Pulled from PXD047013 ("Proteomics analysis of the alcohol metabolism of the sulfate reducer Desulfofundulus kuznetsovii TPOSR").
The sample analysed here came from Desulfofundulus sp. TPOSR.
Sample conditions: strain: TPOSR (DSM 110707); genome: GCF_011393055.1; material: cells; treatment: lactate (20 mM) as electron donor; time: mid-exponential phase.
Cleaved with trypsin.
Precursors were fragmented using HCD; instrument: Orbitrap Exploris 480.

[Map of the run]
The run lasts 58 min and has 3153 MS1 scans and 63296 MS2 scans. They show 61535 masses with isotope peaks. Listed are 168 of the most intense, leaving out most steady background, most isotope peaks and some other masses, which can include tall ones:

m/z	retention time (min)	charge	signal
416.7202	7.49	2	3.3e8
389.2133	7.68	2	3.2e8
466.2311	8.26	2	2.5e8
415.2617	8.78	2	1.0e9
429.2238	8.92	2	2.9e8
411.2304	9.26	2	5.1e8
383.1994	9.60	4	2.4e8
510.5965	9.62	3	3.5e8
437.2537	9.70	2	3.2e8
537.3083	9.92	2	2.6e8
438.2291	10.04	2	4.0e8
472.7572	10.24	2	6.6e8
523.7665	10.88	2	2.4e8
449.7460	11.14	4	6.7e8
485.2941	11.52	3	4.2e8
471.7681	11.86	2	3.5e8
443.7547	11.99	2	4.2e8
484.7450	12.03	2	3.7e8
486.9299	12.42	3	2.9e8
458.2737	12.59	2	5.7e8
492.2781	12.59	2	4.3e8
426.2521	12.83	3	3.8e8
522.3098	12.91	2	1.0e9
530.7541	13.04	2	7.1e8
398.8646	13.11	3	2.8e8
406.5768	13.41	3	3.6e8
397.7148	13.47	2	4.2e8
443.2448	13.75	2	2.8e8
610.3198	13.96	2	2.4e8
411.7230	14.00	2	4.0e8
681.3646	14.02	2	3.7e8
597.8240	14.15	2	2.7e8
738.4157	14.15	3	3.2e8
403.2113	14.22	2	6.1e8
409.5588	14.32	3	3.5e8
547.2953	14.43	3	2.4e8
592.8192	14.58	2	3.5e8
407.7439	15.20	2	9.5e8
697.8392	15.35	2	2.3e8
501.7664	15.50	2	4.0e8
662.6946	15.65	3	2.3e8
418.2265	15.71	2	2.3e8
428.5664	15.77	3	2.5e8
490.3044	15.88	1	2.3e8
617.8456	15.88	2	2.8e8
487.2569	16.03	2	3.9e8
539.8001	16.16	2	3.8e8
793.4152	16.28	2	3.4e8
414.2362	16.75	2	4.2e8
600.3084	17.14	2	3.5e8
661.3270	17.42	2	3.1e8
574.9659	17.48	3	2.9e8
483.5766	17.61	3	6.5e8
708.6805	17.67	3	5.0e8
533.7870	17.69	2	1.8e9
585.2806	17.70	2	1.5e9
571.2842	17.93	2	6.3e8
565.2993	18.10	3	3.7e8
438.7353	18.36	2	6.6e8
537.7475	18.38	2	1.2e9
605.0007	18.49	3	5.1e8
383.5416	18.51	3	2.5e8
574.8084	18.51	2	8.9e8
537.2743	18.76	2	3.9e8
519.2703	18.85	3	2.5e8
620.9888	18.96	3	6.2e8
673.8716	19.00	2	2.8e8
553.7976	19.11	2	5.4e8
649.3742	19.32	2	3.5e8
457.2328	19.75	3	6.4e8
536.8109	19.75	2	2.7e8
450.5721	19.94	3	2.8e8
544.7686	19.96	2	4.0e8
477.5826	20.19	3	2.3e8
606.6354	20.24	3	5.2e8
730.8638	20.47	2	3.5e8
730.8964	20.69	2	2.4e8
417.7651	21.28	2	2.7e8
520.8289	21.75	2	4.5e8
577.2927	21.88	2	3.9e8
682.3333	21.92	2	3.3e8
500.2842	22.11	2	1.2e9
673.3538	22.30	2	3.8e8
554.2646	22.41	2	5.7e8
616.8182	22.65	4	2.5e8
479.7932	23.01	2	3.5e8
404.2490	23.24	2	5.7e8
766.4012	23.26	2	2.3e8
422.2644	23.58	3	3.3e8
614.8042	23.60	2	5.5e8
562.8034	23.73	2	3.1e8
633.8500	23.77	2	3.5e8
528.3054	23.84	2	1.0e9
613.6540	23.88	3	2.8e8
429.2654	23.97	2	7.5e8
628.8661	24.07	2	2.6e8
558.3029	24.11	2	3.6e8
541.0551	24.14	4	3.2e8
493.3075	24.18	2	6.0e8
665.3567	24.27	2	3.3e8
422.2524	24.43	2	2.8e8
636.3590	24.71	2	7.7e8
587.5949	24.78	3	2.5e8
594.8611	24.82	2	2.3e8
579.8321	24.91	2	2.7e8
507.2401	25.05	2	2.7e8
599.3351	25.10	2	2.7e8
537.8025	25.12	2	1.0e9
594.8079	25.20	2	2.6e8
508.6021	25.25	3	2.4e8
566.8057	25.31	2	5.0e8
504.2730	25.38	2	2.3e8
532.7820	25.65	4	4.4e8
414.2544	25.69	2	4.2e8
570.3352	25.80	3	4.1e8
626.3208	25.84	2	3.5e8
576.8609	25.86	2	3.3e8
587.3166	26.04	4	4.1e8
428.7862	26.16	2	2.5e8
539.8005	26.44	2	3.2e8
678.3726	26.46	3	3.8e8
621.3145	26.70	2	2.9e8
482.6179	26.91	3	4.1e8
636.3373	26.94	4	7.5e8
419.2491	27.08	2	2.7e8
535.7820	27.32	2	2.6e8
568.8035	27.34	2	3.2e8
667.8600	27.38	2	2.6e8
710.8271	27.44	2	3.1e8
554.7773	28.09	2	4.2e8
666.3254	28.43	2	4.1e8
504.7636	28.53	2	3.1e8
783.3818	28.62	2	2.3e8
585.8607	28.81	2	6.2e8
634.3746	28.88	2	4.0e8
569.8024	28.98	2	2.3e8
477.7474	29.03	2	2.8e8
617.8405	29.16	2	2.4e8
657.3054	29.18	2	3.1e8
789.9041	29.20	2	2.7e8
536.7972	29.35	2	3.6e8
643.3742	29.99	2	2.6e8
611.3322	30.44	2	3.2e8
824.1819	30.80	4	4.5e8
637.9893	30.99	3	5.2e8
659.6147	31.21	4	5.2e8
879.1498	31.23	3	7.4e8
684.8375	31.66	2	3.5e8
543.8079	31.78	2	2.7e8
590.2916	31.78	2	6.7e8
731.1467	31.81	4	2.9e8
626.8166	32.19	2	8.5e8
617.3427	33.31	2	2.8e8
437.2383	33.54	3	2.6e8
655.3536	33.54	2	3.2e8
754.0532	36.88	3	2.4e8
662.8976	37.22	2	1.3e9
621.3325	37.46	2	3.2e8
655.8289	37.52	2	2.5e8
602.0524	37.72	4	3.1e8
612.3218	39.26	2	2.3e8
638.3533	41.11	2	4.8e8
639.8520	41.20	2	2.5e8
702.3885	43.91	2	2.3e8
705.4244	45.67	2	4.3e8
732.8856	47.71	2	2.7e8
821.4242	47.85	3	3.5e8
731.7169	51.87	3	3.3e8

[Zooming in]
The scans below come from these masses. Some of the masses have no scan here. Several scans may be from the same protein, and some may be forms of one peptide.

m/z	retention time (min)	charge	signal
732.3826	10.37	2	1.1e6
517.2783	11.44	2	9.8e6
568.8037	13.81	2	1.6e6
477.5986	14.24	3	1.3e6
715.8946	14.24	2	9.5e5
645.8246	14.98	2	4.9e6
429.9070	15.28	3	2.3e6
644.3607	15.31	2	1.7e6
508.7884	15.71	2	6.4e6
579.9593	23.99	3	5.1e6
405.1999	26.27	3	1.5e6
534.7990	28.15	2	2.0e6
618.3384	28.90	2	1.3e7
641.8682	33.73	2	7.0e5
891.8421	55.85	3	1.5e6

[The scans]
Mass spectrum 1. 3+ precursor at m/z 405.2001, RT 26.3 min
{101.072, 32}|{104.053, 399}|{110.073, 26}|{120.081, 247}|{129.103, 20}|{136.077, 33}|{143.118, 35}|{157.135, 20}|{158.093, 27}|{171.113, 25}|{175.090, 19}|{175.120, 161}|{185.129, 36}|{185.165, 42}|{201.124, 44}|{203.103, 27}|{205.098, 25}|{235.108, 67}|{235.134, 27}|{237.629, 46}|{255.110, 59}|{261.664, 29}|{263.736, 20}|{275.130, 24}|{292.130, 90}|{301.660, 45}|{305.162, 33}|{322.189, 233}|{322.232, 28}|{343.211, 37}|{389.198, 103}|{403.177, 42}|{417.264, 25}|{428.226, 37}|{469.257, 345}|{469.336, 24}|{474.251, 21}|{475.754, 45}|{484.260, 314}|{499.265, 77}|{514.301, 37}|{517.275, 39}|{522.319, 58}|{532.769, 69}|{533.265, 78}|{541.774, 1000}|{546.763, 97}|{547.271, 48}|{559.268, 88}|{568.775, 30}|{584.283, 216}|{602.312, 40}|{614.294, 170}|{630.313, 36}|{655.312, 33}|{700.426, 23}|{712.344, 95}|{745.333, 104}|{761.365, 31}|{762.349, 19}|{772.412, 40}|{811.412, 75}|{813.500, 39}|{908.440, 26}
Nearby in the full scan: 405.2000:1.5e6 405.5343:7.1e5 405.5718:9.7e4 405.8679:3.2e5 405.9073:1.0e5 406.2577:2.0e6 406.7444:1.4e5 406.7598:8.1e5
Sequence: MDRVGADFFR
How sure: very strong
Fragment annotation:
104.053 Imm-M
120.081 Imm-F
158.093 y1-NH3
175.120 y1
235.134 y3++
305.162 y2-NH3
322.189 y2
403.177 b3
428.226 internal-DRVG
469.257 y3
484.260 y8++
532.769 y9-H2O++
533.265 y9-NH3++
541.774 y9++
559.268 b5
584.283 y4
712.344 y6
745.333 b7
811.412 y7

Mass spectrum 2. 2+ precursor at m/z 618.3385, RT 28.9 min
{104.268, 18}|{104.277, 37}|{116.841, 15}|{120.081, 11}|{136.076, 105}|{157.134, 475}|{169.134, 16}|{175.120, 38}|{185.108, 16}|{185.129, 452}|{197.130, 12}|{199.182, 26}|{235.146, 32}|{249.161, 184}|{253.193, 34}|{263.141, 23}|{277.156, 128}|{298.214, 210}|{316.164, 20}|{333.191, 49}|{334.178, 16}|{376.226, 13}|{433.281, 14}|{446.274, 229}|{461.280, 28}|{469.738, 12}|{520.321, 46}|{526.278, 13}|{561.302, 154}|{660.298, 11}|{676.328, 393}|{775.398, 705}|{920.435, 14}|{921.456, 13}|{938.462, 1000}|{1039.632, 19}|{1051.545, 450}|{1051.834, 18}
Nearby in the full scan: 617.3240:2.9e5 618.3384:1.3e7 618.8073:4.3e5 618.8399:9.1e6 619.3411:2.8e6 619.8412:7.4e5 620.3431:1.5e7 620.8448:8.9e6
Sequence: AIIYVDDLGTR
How sure: very strong
Fragment annotation:
136.076 Imm-Y
157.134 a2
175.120 y1
185.129 b2
235.146 internal-YV-CO
249.161 internal-IY-CO
263.141 internal-YV
277.156 internal-IY
298.214 b3
316.164 y3-NH3
333.191 y3
376.226 internal-IYV
433.281 a4
446.274 y4
461.280 b4
469.738 y8++
526.278 y9++
561.302 y5
676.328 y6
775.398 y7
938.462 y8
1051.545 y9

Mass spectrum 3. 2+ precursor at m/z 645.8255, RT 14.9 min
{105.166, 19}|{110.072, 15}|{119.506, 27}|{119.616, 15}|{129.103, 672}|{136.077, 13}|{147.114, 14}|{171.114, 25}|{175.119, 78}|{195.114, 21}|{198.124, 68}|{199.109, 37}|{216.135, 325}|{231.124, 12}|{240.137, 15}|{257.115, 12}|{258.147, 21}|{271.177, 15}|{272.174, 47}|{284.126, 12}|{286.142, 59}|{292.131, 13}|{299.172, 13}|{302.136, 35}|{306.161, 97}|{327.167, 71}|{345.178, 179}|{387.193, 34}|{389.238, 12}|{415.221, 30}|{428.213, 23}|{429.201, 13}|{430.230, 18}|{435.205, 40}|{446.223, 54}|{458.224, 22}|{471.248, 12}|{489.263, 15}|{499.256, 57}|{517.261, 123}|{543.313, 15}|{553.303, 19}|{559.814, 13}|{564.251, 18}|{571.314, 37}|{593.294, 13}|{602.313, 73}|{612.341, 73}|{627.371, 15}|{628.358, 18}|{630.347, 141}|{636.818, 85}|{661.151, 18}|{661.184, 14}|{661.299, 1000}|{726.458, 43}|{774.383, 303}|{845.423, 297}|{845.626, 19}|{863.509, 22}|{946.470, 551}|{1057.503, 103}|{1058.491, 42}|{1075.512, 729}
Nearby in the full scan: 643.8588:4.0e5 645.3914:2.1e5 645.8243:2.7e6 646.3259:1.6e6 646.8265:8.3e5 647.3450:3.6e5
Sequence: no reliable match

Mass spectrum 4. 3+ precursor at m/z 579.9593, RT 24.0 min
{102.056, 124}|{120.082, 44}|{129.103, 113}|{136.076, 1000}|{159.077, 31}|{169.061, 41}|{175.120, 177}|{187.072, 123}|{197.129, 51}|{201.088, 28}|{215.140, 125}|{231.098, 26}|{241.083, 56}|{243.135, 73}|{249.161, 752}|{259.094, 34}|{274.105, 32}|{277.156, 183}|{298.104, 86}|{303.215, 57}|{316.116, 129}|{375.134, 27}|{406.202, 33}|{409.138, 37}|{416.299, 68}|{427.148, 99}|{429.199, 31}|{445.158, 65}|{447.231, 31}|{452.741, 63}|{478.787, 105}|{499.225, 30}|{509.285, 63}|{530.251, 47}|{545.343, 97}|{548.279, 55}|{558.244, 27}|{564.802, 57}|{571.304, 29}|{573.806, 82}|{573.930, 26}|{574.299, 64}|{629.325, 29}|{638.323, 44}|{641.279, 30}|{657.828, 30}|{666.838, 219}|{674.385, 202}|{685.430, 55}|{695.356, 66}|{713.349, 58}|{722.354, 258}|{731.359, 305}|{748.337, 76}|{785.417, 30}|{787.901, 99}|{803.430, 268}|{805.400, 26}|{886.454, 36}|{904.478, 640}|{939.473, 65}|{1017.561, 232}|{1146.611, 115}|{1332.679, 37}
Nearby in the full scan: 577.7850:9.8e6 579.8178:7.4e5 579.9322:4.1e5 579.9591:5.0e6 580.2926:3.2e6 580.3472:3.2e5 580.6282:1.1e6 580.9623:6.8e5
Sequence: YLEGEELTEEEIKR
How sure: very strong
Fragment annotation:
102.056 Imm-E
136.076 Imm-Y
159.077 internal-EG-CO
169.061 internal-EG-H2O
175.120 y1
187.072 internal-EG
197.129 internal-LT-H2O
215.140 internal-LT
231.098 internal-TE
241.083 internal-EE-H2O
243.135 internal-LE
249.161 a2
259.094 internal-EE
277.156 b2
298.104 internal-EGE-H2O
303.215 y2
316.116 internal-EGE
406.202 b3
416.299 y3
429.199 internal-LEGE
445.158 internal-EGEE
452.741 y7++
509.285 y8++
545.343 y4
564.802 y9-H2O++
573.806 y9++
629.325 y10-H2O++
638.323 y10++
657.828 y11-H2O++
666.838 y11++
674.385 y5
722.354 y12-H2O++
731.359 y12++
785.417 y6-H2O
787.901 y13++
803.430 y6
904.478 y7
1017.561 y8
1146.611 y9
1332.679 y11

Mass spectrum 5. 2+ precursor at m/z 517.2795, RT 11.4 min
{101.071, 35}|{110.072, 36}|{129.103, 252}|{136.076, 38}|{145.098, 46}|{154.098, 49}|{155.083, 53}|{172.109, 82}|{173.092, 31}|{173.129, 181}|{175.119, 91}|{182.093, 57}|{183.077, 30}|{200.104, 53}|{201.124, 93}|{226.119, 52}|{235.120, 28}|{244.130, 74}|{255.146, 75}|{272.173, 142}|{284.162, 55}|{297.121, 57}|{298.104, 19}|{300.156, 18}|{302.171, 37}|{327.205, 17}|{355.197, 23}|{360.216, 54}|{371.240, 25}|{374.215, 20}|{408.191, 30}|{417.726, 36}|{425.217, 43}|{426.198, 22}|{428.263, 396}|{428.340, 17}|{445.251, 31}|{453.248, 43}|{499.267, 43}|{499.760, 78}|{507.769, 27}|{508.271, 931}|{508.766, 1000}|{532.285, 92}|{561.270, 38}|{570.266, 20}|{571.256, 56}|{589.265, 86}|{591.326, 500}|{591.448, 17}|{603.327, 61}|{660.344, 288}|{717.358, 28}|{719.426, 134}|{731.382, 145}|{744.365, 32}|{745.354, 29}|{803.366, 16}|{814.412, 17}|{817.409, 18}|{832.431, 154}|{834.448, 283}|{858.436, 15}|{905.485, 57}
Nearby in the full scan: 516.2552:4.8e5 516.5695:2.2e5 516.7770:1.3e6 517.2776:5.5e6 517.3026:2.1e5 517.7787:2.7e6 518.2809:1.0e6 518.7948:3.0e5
Sequence: QADKYGVPR
How sure: very strong
Fragment annotation:
101.071 a1
136.076 Imm-Y
172.109 a2
175.119 y1
182.093 b2-H2O
183.077 b2-NH3
200.104 b2
244.130 internal-DK
255.146 y2-NH3
272.173 y2
297.121 b3-H2O
298.104 b3-NH3
360.216 y6++
371.240 y3
417.726 y7++
425.217 b4-H2O
426.198 b4-NH3
428.263 y4
453.248 y8++
508.271 prec-H2O++
508.766 prec-NH3++
589.265 b5-NH3
591.326 y5
719.426 y6
744.365 b7-H2O
745.354 b7-NH3
834.448 y7
905.485 y8
Further peaks fit a co-eluting peptide: SLTAGASAAGAR [z=2] - b2 201.124, b3 302.171, y4 374.215, y5 445.251, y6 532.285, y7 603.327, y8 660.344, y9 731.382, y10 832.431, b11 858.436

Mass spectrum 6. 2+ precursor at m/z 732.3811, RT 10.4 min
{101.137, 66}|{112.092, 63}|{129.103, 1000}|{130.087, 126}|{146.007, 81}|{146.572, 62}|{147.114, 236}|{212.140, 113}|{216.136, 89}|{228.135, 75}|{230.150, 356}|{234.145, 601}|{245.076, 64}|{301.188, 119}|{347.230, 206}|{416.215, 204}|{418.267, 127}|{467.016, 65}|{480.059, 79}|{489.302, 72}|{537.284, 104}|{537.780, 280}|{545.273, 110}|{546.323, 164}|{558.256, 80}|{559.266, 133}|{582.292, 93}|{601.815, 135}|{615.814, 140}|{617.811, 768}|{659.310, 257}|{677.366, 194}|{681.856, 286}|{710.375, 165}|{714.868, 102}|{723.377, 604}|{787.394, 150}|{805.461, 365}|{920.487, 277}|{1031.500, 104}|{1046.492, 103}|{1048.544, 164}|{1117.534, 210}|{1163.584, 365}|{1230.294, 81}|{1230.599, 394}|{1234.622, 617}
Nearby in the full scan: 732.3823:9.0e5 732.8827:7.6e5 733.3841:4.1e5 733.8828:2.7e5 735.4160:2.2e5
Sequence: TKADQDKMGAALSK
How sure: very strong
Fragment annotation:
129.103 y1-H2O
130.087 y1-NH3
147.114 y1
212.140 b2-H2O
216.136 y2-H2O
230.150 b2
234.145 y2
301.188 b3
347.230 y3
416.215 b4
418.267 y4
489.302 y5
546.323 y6
559.266 b11++
582.292 y11++
615.814 b12++
617.811 y12++
659.310 b6
677.366 y7
681.856 y13++
723.377 prec-H2O++
787.394 b7
805.461 y8
920.487 y9
1046.492 b10
1048.544 y10
1117.534 b11
1163.584 y11
1234.622 y12

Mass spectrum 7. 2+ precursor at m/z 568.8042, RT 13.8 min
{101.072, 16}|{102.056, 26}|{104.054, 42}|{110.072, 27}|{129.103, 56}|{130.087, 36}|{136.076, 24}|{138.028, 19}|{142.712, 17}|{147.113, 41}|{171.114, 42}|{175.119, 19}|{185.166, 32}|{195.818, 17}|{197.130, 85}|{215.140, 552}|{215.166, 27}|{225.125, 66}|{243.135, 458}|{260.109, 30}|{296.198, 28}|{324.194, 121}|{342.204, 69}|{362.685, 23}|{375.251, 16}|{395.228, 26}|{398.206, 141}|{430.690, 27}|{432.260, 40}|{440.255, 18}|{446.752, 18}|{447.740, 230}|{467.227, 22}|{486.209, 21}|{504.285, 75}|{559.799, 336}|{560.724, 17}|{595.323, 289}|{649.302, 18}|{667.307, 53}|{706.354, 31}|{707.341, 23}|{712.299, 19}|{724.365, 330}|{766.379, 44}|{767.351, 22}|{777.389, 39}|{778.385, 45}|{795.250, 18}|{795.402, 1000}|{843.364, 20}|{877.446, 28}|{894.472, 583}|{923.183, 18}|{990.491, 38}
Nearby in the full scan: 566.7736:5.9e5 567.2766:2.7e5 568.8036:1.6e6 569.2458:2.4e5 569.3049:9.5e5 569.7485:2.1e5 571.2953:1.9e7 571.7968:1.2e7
Sequence: ELVAEYREK
How sure: very strong
Fragment annotation:
102.056 a1
129.103 y1-H2O
130.087 y1-NH3
136.076 Imm-Y
147.113 y1
171.114 internal-VA
215.140 a2
225.125 b2-H2O
243.135 b2
324.194 b3-H2O
342.204 b3
362.685 y5++
395.228 b4-H2O
398.206 y6++
432.260 y3
447.740 y7++
504.285 y8++
559.799 prec-H2O++
595.323 y4
706.354 y5-H2O
707.341 y5-NH3
724.365 y5
777.389 y6-H2O
795.402 y6
877.446 y7-NH3
894.472 y7
990.491 b8

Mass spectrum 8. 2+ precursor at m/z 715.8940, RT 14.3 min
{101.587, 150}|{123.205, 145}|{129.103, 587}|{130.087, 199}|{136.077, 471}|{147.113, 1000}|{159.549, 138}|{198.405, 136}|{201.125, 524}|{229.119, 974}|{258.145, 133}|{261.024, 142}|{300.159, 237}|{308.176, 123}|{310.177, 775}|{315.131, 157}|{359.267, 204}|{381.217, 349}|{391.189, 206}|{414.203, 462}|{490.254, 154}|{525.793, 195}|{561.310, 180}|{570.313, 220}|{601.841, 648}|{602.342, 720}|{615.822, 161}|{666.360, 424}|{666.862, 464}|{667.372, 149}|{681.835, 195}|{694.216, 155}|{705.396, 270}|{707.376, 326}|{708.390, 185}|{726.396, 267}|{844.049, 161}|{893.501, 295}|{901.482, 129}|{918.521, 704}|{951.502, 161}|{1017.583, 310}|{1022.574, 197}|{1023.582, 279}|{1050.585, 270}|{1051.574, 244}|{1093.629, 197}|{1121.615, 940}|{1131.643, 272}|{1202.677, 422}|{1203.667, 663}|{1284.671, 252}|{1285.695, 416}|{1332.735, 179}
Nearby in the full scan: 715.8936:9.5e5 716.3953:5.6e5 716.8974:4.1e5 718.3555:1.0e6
Sequence: VEANVGRPQVAYK
How sure: very strong
Fragment annotation:
129.103 y1-H2O
130.087 y1-NH3
136.077 Imm-Y
147.113 y1
201.125 a2
229.119 b2
300.159 b3
310.177 y2
315.131 internal-EAN
381.217 y3
414.203 b4
525.793 b10++
561.310 b11++
601.841 y11++
602.342 y11++ 13C
666.360 y12++
666.862 y12++ 13C
705.396 y6
707.376 prec-NH3++
708.390 b7-H2O
726.396 b7
901.482 y8-NH3
918.521 y8
951.502 b9
1017.583 y9
1050.585 b10
1121.615 b11
1131.643 y10
1202.677 y11
1284.671 b12

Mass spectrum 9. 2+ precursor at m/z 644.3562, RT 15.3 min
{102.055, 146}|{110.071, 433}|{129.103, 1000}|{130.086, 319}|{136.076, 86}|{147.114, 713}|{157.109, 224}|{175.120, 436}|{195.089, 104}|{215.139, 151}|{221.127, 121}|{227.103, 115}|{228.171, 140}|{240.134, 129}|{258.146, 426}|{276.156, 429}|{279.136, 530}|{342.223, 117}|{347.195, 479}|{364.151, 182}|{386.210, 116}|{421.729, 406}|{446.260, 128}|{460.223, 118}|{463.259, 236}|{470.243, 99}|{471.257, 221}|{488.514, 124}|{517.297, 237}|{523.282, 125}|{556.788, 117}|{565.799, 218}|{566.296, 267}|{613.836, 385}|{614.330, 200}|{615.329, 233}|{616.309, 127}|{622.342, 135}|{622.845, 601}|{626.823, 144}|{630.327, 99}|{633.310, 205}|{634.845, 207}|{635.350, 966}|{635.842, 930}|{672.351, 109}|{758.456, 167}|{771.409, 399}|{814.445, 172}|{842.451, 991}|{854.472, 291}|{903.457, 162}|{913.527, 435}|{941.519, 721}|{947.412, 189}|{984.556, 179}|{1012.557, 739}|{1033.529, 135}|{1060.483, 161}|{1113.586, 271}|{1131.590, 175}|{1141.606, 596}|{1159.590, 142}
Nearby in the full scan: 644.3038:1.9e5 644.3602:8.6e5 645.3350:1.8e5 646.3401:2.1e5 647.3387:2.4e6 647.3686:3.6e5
Sequence: RPTPYGVAVAEK
How sure: strong
Fragment annotation:
102.055 Imm-E
129.103 y1-H2O
130.086 y1-NH3
136.076 Imm-Y
147.114 y1
258.146 y2-H2O
276.156 y2
347.195 y3
386.210 b7++
421.729 b8++
446.260 y4
471.257 b9++
517.297 y5
566.296 y11++
615.329 b5
635.350 prec-H2O++
635.842 prec-NH3++
672.351 b6
771.409 b7
842.451 b8
913.527 a9
941.519 b9
984.556 a10
1012.557 b10
1113.586 y11-H2O
1131.590 y11
1141.606 b11

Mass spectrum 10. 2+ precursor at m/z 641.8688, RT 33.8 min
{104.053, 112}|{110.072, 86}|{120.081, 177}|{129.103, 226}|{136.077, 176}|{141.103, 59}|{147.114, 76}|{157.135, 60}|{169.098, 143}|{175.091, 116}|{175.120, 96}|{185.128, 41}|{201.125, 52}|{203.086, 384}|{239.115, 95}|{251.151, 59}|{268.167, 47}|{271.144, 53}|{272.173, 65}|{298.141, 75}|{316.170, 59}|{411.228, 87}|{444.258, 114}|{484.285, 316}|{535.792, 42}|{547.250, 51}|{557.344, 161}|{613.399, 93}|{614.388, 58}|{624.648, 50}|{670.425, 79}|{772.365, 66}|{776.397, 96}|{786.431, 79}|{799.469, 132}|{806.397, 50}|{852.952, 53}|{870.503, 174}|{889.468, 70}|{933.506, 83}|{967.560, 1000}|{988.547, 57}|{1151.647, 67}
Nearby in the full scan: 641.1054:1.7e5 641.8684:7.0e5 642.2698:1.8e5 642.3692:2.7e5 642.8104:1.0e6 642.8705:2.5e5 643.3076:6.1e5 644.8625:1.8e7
Sequence: MAIPAEILTAPR
How sure: very strong
Fragment annotation:
104.053 Imm-M
141.103 internal-PA-CO
157.135 internal-AI-CO
169.098 internal-PA
175.091 a2
175.120 y1
185.128 internal-AI
203.086 b2
272.173 y2
298.141 internal-PAE
316.170 b3
411.228 internal-IPAE
444.258 y4
484.285 y9++
557.344 y5
670.425 y6
799.469 y7
870.503 y8
967.560 y9

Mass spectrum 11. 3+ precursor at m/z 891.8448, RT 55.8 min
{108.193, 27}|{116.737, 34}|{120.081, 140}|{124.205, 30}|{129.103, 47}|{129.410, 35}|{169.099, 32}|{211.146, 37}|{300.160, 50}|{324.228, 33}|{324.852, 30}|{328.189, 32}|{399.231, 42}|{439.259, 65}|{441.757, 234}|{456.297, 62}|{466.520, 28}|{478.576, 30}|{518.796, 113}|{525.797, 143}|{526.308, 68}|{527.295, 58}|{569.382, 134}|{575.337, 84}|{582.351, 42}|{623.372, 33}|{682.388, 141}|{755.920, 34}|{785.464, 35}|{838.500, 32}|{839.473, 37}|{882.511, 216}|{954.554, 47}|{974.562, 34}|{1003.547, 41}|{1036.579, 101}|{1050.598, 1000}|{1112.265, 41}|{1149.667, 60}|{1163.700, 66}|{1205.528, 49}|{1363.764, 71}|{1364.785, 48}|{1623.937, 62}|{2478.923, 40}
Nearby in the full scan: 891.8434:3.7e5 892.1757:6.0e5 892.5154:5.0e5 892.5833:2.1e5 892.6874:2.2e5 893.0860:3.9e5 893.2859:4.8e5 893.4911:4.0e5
Sequence: NKGVQPLLDAIVDFLPAPTDIPAIR
How sure: strong
Fragment annotation:
120.081 Imm-F
169.099 internal-PA
211.146 internal-PL
324.228 internal-PLL
328.189 internal-IVD
399.231 b4
439.259 y4-NH3
441.757 y8++
456.297 y4
518.796 b10++
525.797 y10++
527.295 b5
569.382 y5
575.337 b11++
582.351 y11++
682.388 b13++
755.920 b14++
785.464 y7
882.511 y8
1036.579 b10
1050.598 y10
1149.667 b11
1163.700 y11
1363.764 b13
1623.937 b15

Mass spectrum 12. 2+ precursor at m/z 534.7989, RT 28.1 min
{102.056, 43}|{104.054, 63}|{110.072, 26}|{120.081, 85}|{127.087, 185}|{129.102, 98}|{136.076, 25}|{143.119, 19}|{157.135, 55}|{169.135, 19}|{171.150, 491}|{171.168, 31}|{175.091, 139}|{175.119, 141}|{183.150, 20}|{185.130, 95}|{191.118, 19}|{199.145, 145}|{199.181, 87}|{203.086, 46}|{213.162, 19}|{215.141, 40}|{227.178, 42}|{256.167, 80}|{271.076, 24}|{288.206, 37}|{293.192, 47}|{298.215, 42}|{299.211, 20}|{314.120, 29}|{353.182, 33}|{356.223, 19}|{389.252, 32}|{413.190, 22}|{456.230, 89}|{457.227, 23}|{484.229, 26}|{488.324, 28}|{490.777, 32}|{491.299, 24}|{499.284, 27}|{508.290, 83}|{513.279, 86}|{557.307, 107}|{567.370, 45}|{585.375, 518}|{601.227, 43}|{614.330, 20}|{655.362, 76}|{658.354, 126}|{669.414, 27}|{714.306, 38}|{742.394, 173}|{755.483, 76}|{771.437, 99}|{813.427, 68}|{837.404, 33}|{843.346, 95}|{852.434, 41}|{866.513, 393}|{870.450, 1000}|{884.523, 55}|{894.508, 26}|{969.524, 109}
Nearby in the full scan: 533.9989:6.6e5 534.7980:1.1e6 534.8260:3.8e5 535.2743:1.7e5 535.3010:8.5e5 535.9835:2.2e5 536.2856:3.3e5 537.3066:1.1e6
Sequence: VVGASFGYLR
How sure: very strong
Fragment annotation:
120.081 Imm-F
136.076 Imm-Y
171.150 a2
175.119 y1
199.145 b2
256.167 b3
288.206 y2
508.290 y4
655.362 y5
742.394 y6
813.427 y7
852.434 y8-H2O
870.450 y8
969.524 y9

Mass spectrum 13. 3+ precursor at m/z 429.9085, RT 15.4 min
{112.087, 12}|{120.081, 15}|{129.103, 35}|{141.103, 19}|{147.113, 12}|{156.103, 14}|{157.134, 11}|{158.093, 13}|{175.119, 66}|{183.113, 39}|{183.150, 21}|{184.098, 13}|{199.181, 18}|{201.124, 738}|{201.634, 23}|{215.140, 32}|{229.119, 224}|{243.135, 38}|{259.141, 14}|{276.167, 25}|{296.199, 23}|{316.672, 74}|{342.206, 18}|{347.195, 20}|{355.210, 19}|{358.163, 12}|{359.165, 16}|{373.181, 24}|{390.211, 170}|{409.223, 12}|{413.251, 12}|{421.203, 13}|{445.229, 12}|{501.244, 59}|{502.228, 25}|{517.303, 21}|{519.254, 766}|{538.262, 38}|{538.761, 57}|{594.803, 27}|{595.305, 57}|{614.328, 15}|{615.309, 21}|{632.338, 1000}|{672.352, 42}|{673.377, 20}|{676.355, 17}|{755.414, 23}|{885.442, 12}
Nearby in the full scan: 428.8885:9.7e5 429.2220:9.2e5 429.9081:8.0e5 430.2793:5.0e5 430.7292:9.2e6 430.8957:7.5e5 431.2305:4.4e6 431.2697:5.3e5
The same neutral mass as scan 9, at another charge and at about the same time. The peaks in common include that scan's b6, y1, y3 and y5.
Sequence: RPTPYGVAVAEK
How sure: strong
Fragment annotation:
112.087 Imm-R-NH3
129.103 y1-H2O
147.113 y1
347.195 y3
355.210 b3
517.303 y5
672.352 b6
673.377 y7

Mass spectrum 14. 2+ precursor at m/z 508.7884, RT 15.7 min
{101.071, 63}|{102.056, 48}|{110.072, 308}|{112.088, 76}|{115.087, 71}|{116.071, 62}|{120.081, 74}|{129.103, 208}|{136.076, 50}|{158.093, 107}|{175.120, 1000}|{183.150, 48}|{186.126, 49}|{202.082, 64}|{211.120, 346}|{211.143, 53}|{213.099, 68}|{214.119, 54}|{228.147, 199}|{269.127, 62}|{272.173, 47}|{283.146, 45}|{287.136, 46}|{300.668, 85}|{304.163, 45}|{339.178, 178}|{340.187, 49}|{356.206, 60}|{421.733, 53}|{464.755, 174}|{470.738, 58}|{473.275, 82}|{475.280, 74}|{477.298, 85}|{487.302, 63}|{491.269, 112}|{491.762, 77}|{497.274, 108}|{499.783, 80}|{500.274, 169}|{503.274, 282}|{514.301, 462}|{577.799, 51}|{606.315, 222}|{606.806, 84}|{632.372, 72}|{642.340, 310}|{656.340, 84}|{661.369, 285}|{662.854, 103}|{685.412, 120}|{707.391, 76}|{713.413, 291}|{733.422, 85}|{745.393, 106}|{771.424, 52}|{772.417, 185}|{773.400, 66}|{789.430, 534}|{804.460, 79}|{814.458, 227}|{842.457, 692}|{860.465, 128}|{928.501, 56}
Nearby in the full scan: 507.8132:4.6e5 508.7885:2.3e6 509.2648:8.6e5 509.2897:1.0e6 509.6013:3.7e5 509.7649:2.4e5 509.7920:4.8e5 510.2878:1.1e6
Sequence: ARQFPLER
How sure: very strong
Fragment annotation:
101.071 Imm-Q
102.056 Imm-E
112.088 Imm-R-NH3
120.081 Imm-F
158.093 y1-NH3
175.120 y1
211.120 b2-NH3
228.147 b2
287.136 y2-NH3
300.668 b5++
304.163 y2
339.178 b3-NH3
340.187 internal-PLE
356.206 b3
421.733 b7++
464.755 y7-NH3++
475.280 a4
497.274 y4-NH3
499.783 prec-H2O++
500.274 prec-NH3++
503.274 b4
514.301 y4
661.369 y5
713.413 b6
771.424 y6-H2O
789.430 y6
814.458 a7
842.457 b7
928.501 y7-NH3

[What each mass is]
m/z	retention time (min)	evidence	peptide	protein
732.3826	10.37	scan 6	TKADQDKMGAALSK	fusA
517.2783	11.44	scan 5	QADKYGVPR	fusA
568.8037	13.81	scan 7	ELVAEYREK	a variant or close relative of fusA
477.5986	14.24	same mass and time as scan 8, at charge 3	VEANVGRPQVAYK	fusA
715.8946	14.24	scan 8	VEANVGRPQVAYK	fusA
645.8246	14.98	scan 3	no label	-
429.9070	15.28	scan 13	RPTPYGVAVAEK	DNA processing protein (A0A1M6EXR1)
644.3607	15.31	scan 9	RPTPYGVAVAEK	DNA processing protein (A0A1M6EXR1)
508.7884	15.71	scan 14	ARQFPLER	fusA
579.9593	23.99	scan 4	YLEGEELTEEEIKR	fusA
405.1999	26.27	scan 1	MDRVGADFFR	fusA
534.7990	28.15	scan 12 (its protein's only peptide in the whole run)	VVGASFGYLR	Sporulation integral membrane protein YtvI (A0A1M6B3M9) (rests on one peptide)
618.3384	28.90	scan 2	AIIYVDDLGTR	fusA
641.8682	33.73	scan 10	MAIPAEILTAPR	HDIG domain-containing protein (A0A1M6EWS4)
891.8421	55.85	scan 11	NKGVQPLLDAIVDFLPAPTDIPAIR	fusA

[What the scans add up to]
- Scans 1, 2, 4, 5, 6, 7, 8, 11 and 14: 9 peptides of Elongation factor G (fusA, A0A1M6LYS9, Desulfofundulus thermosubterraneus) or of its close relatives.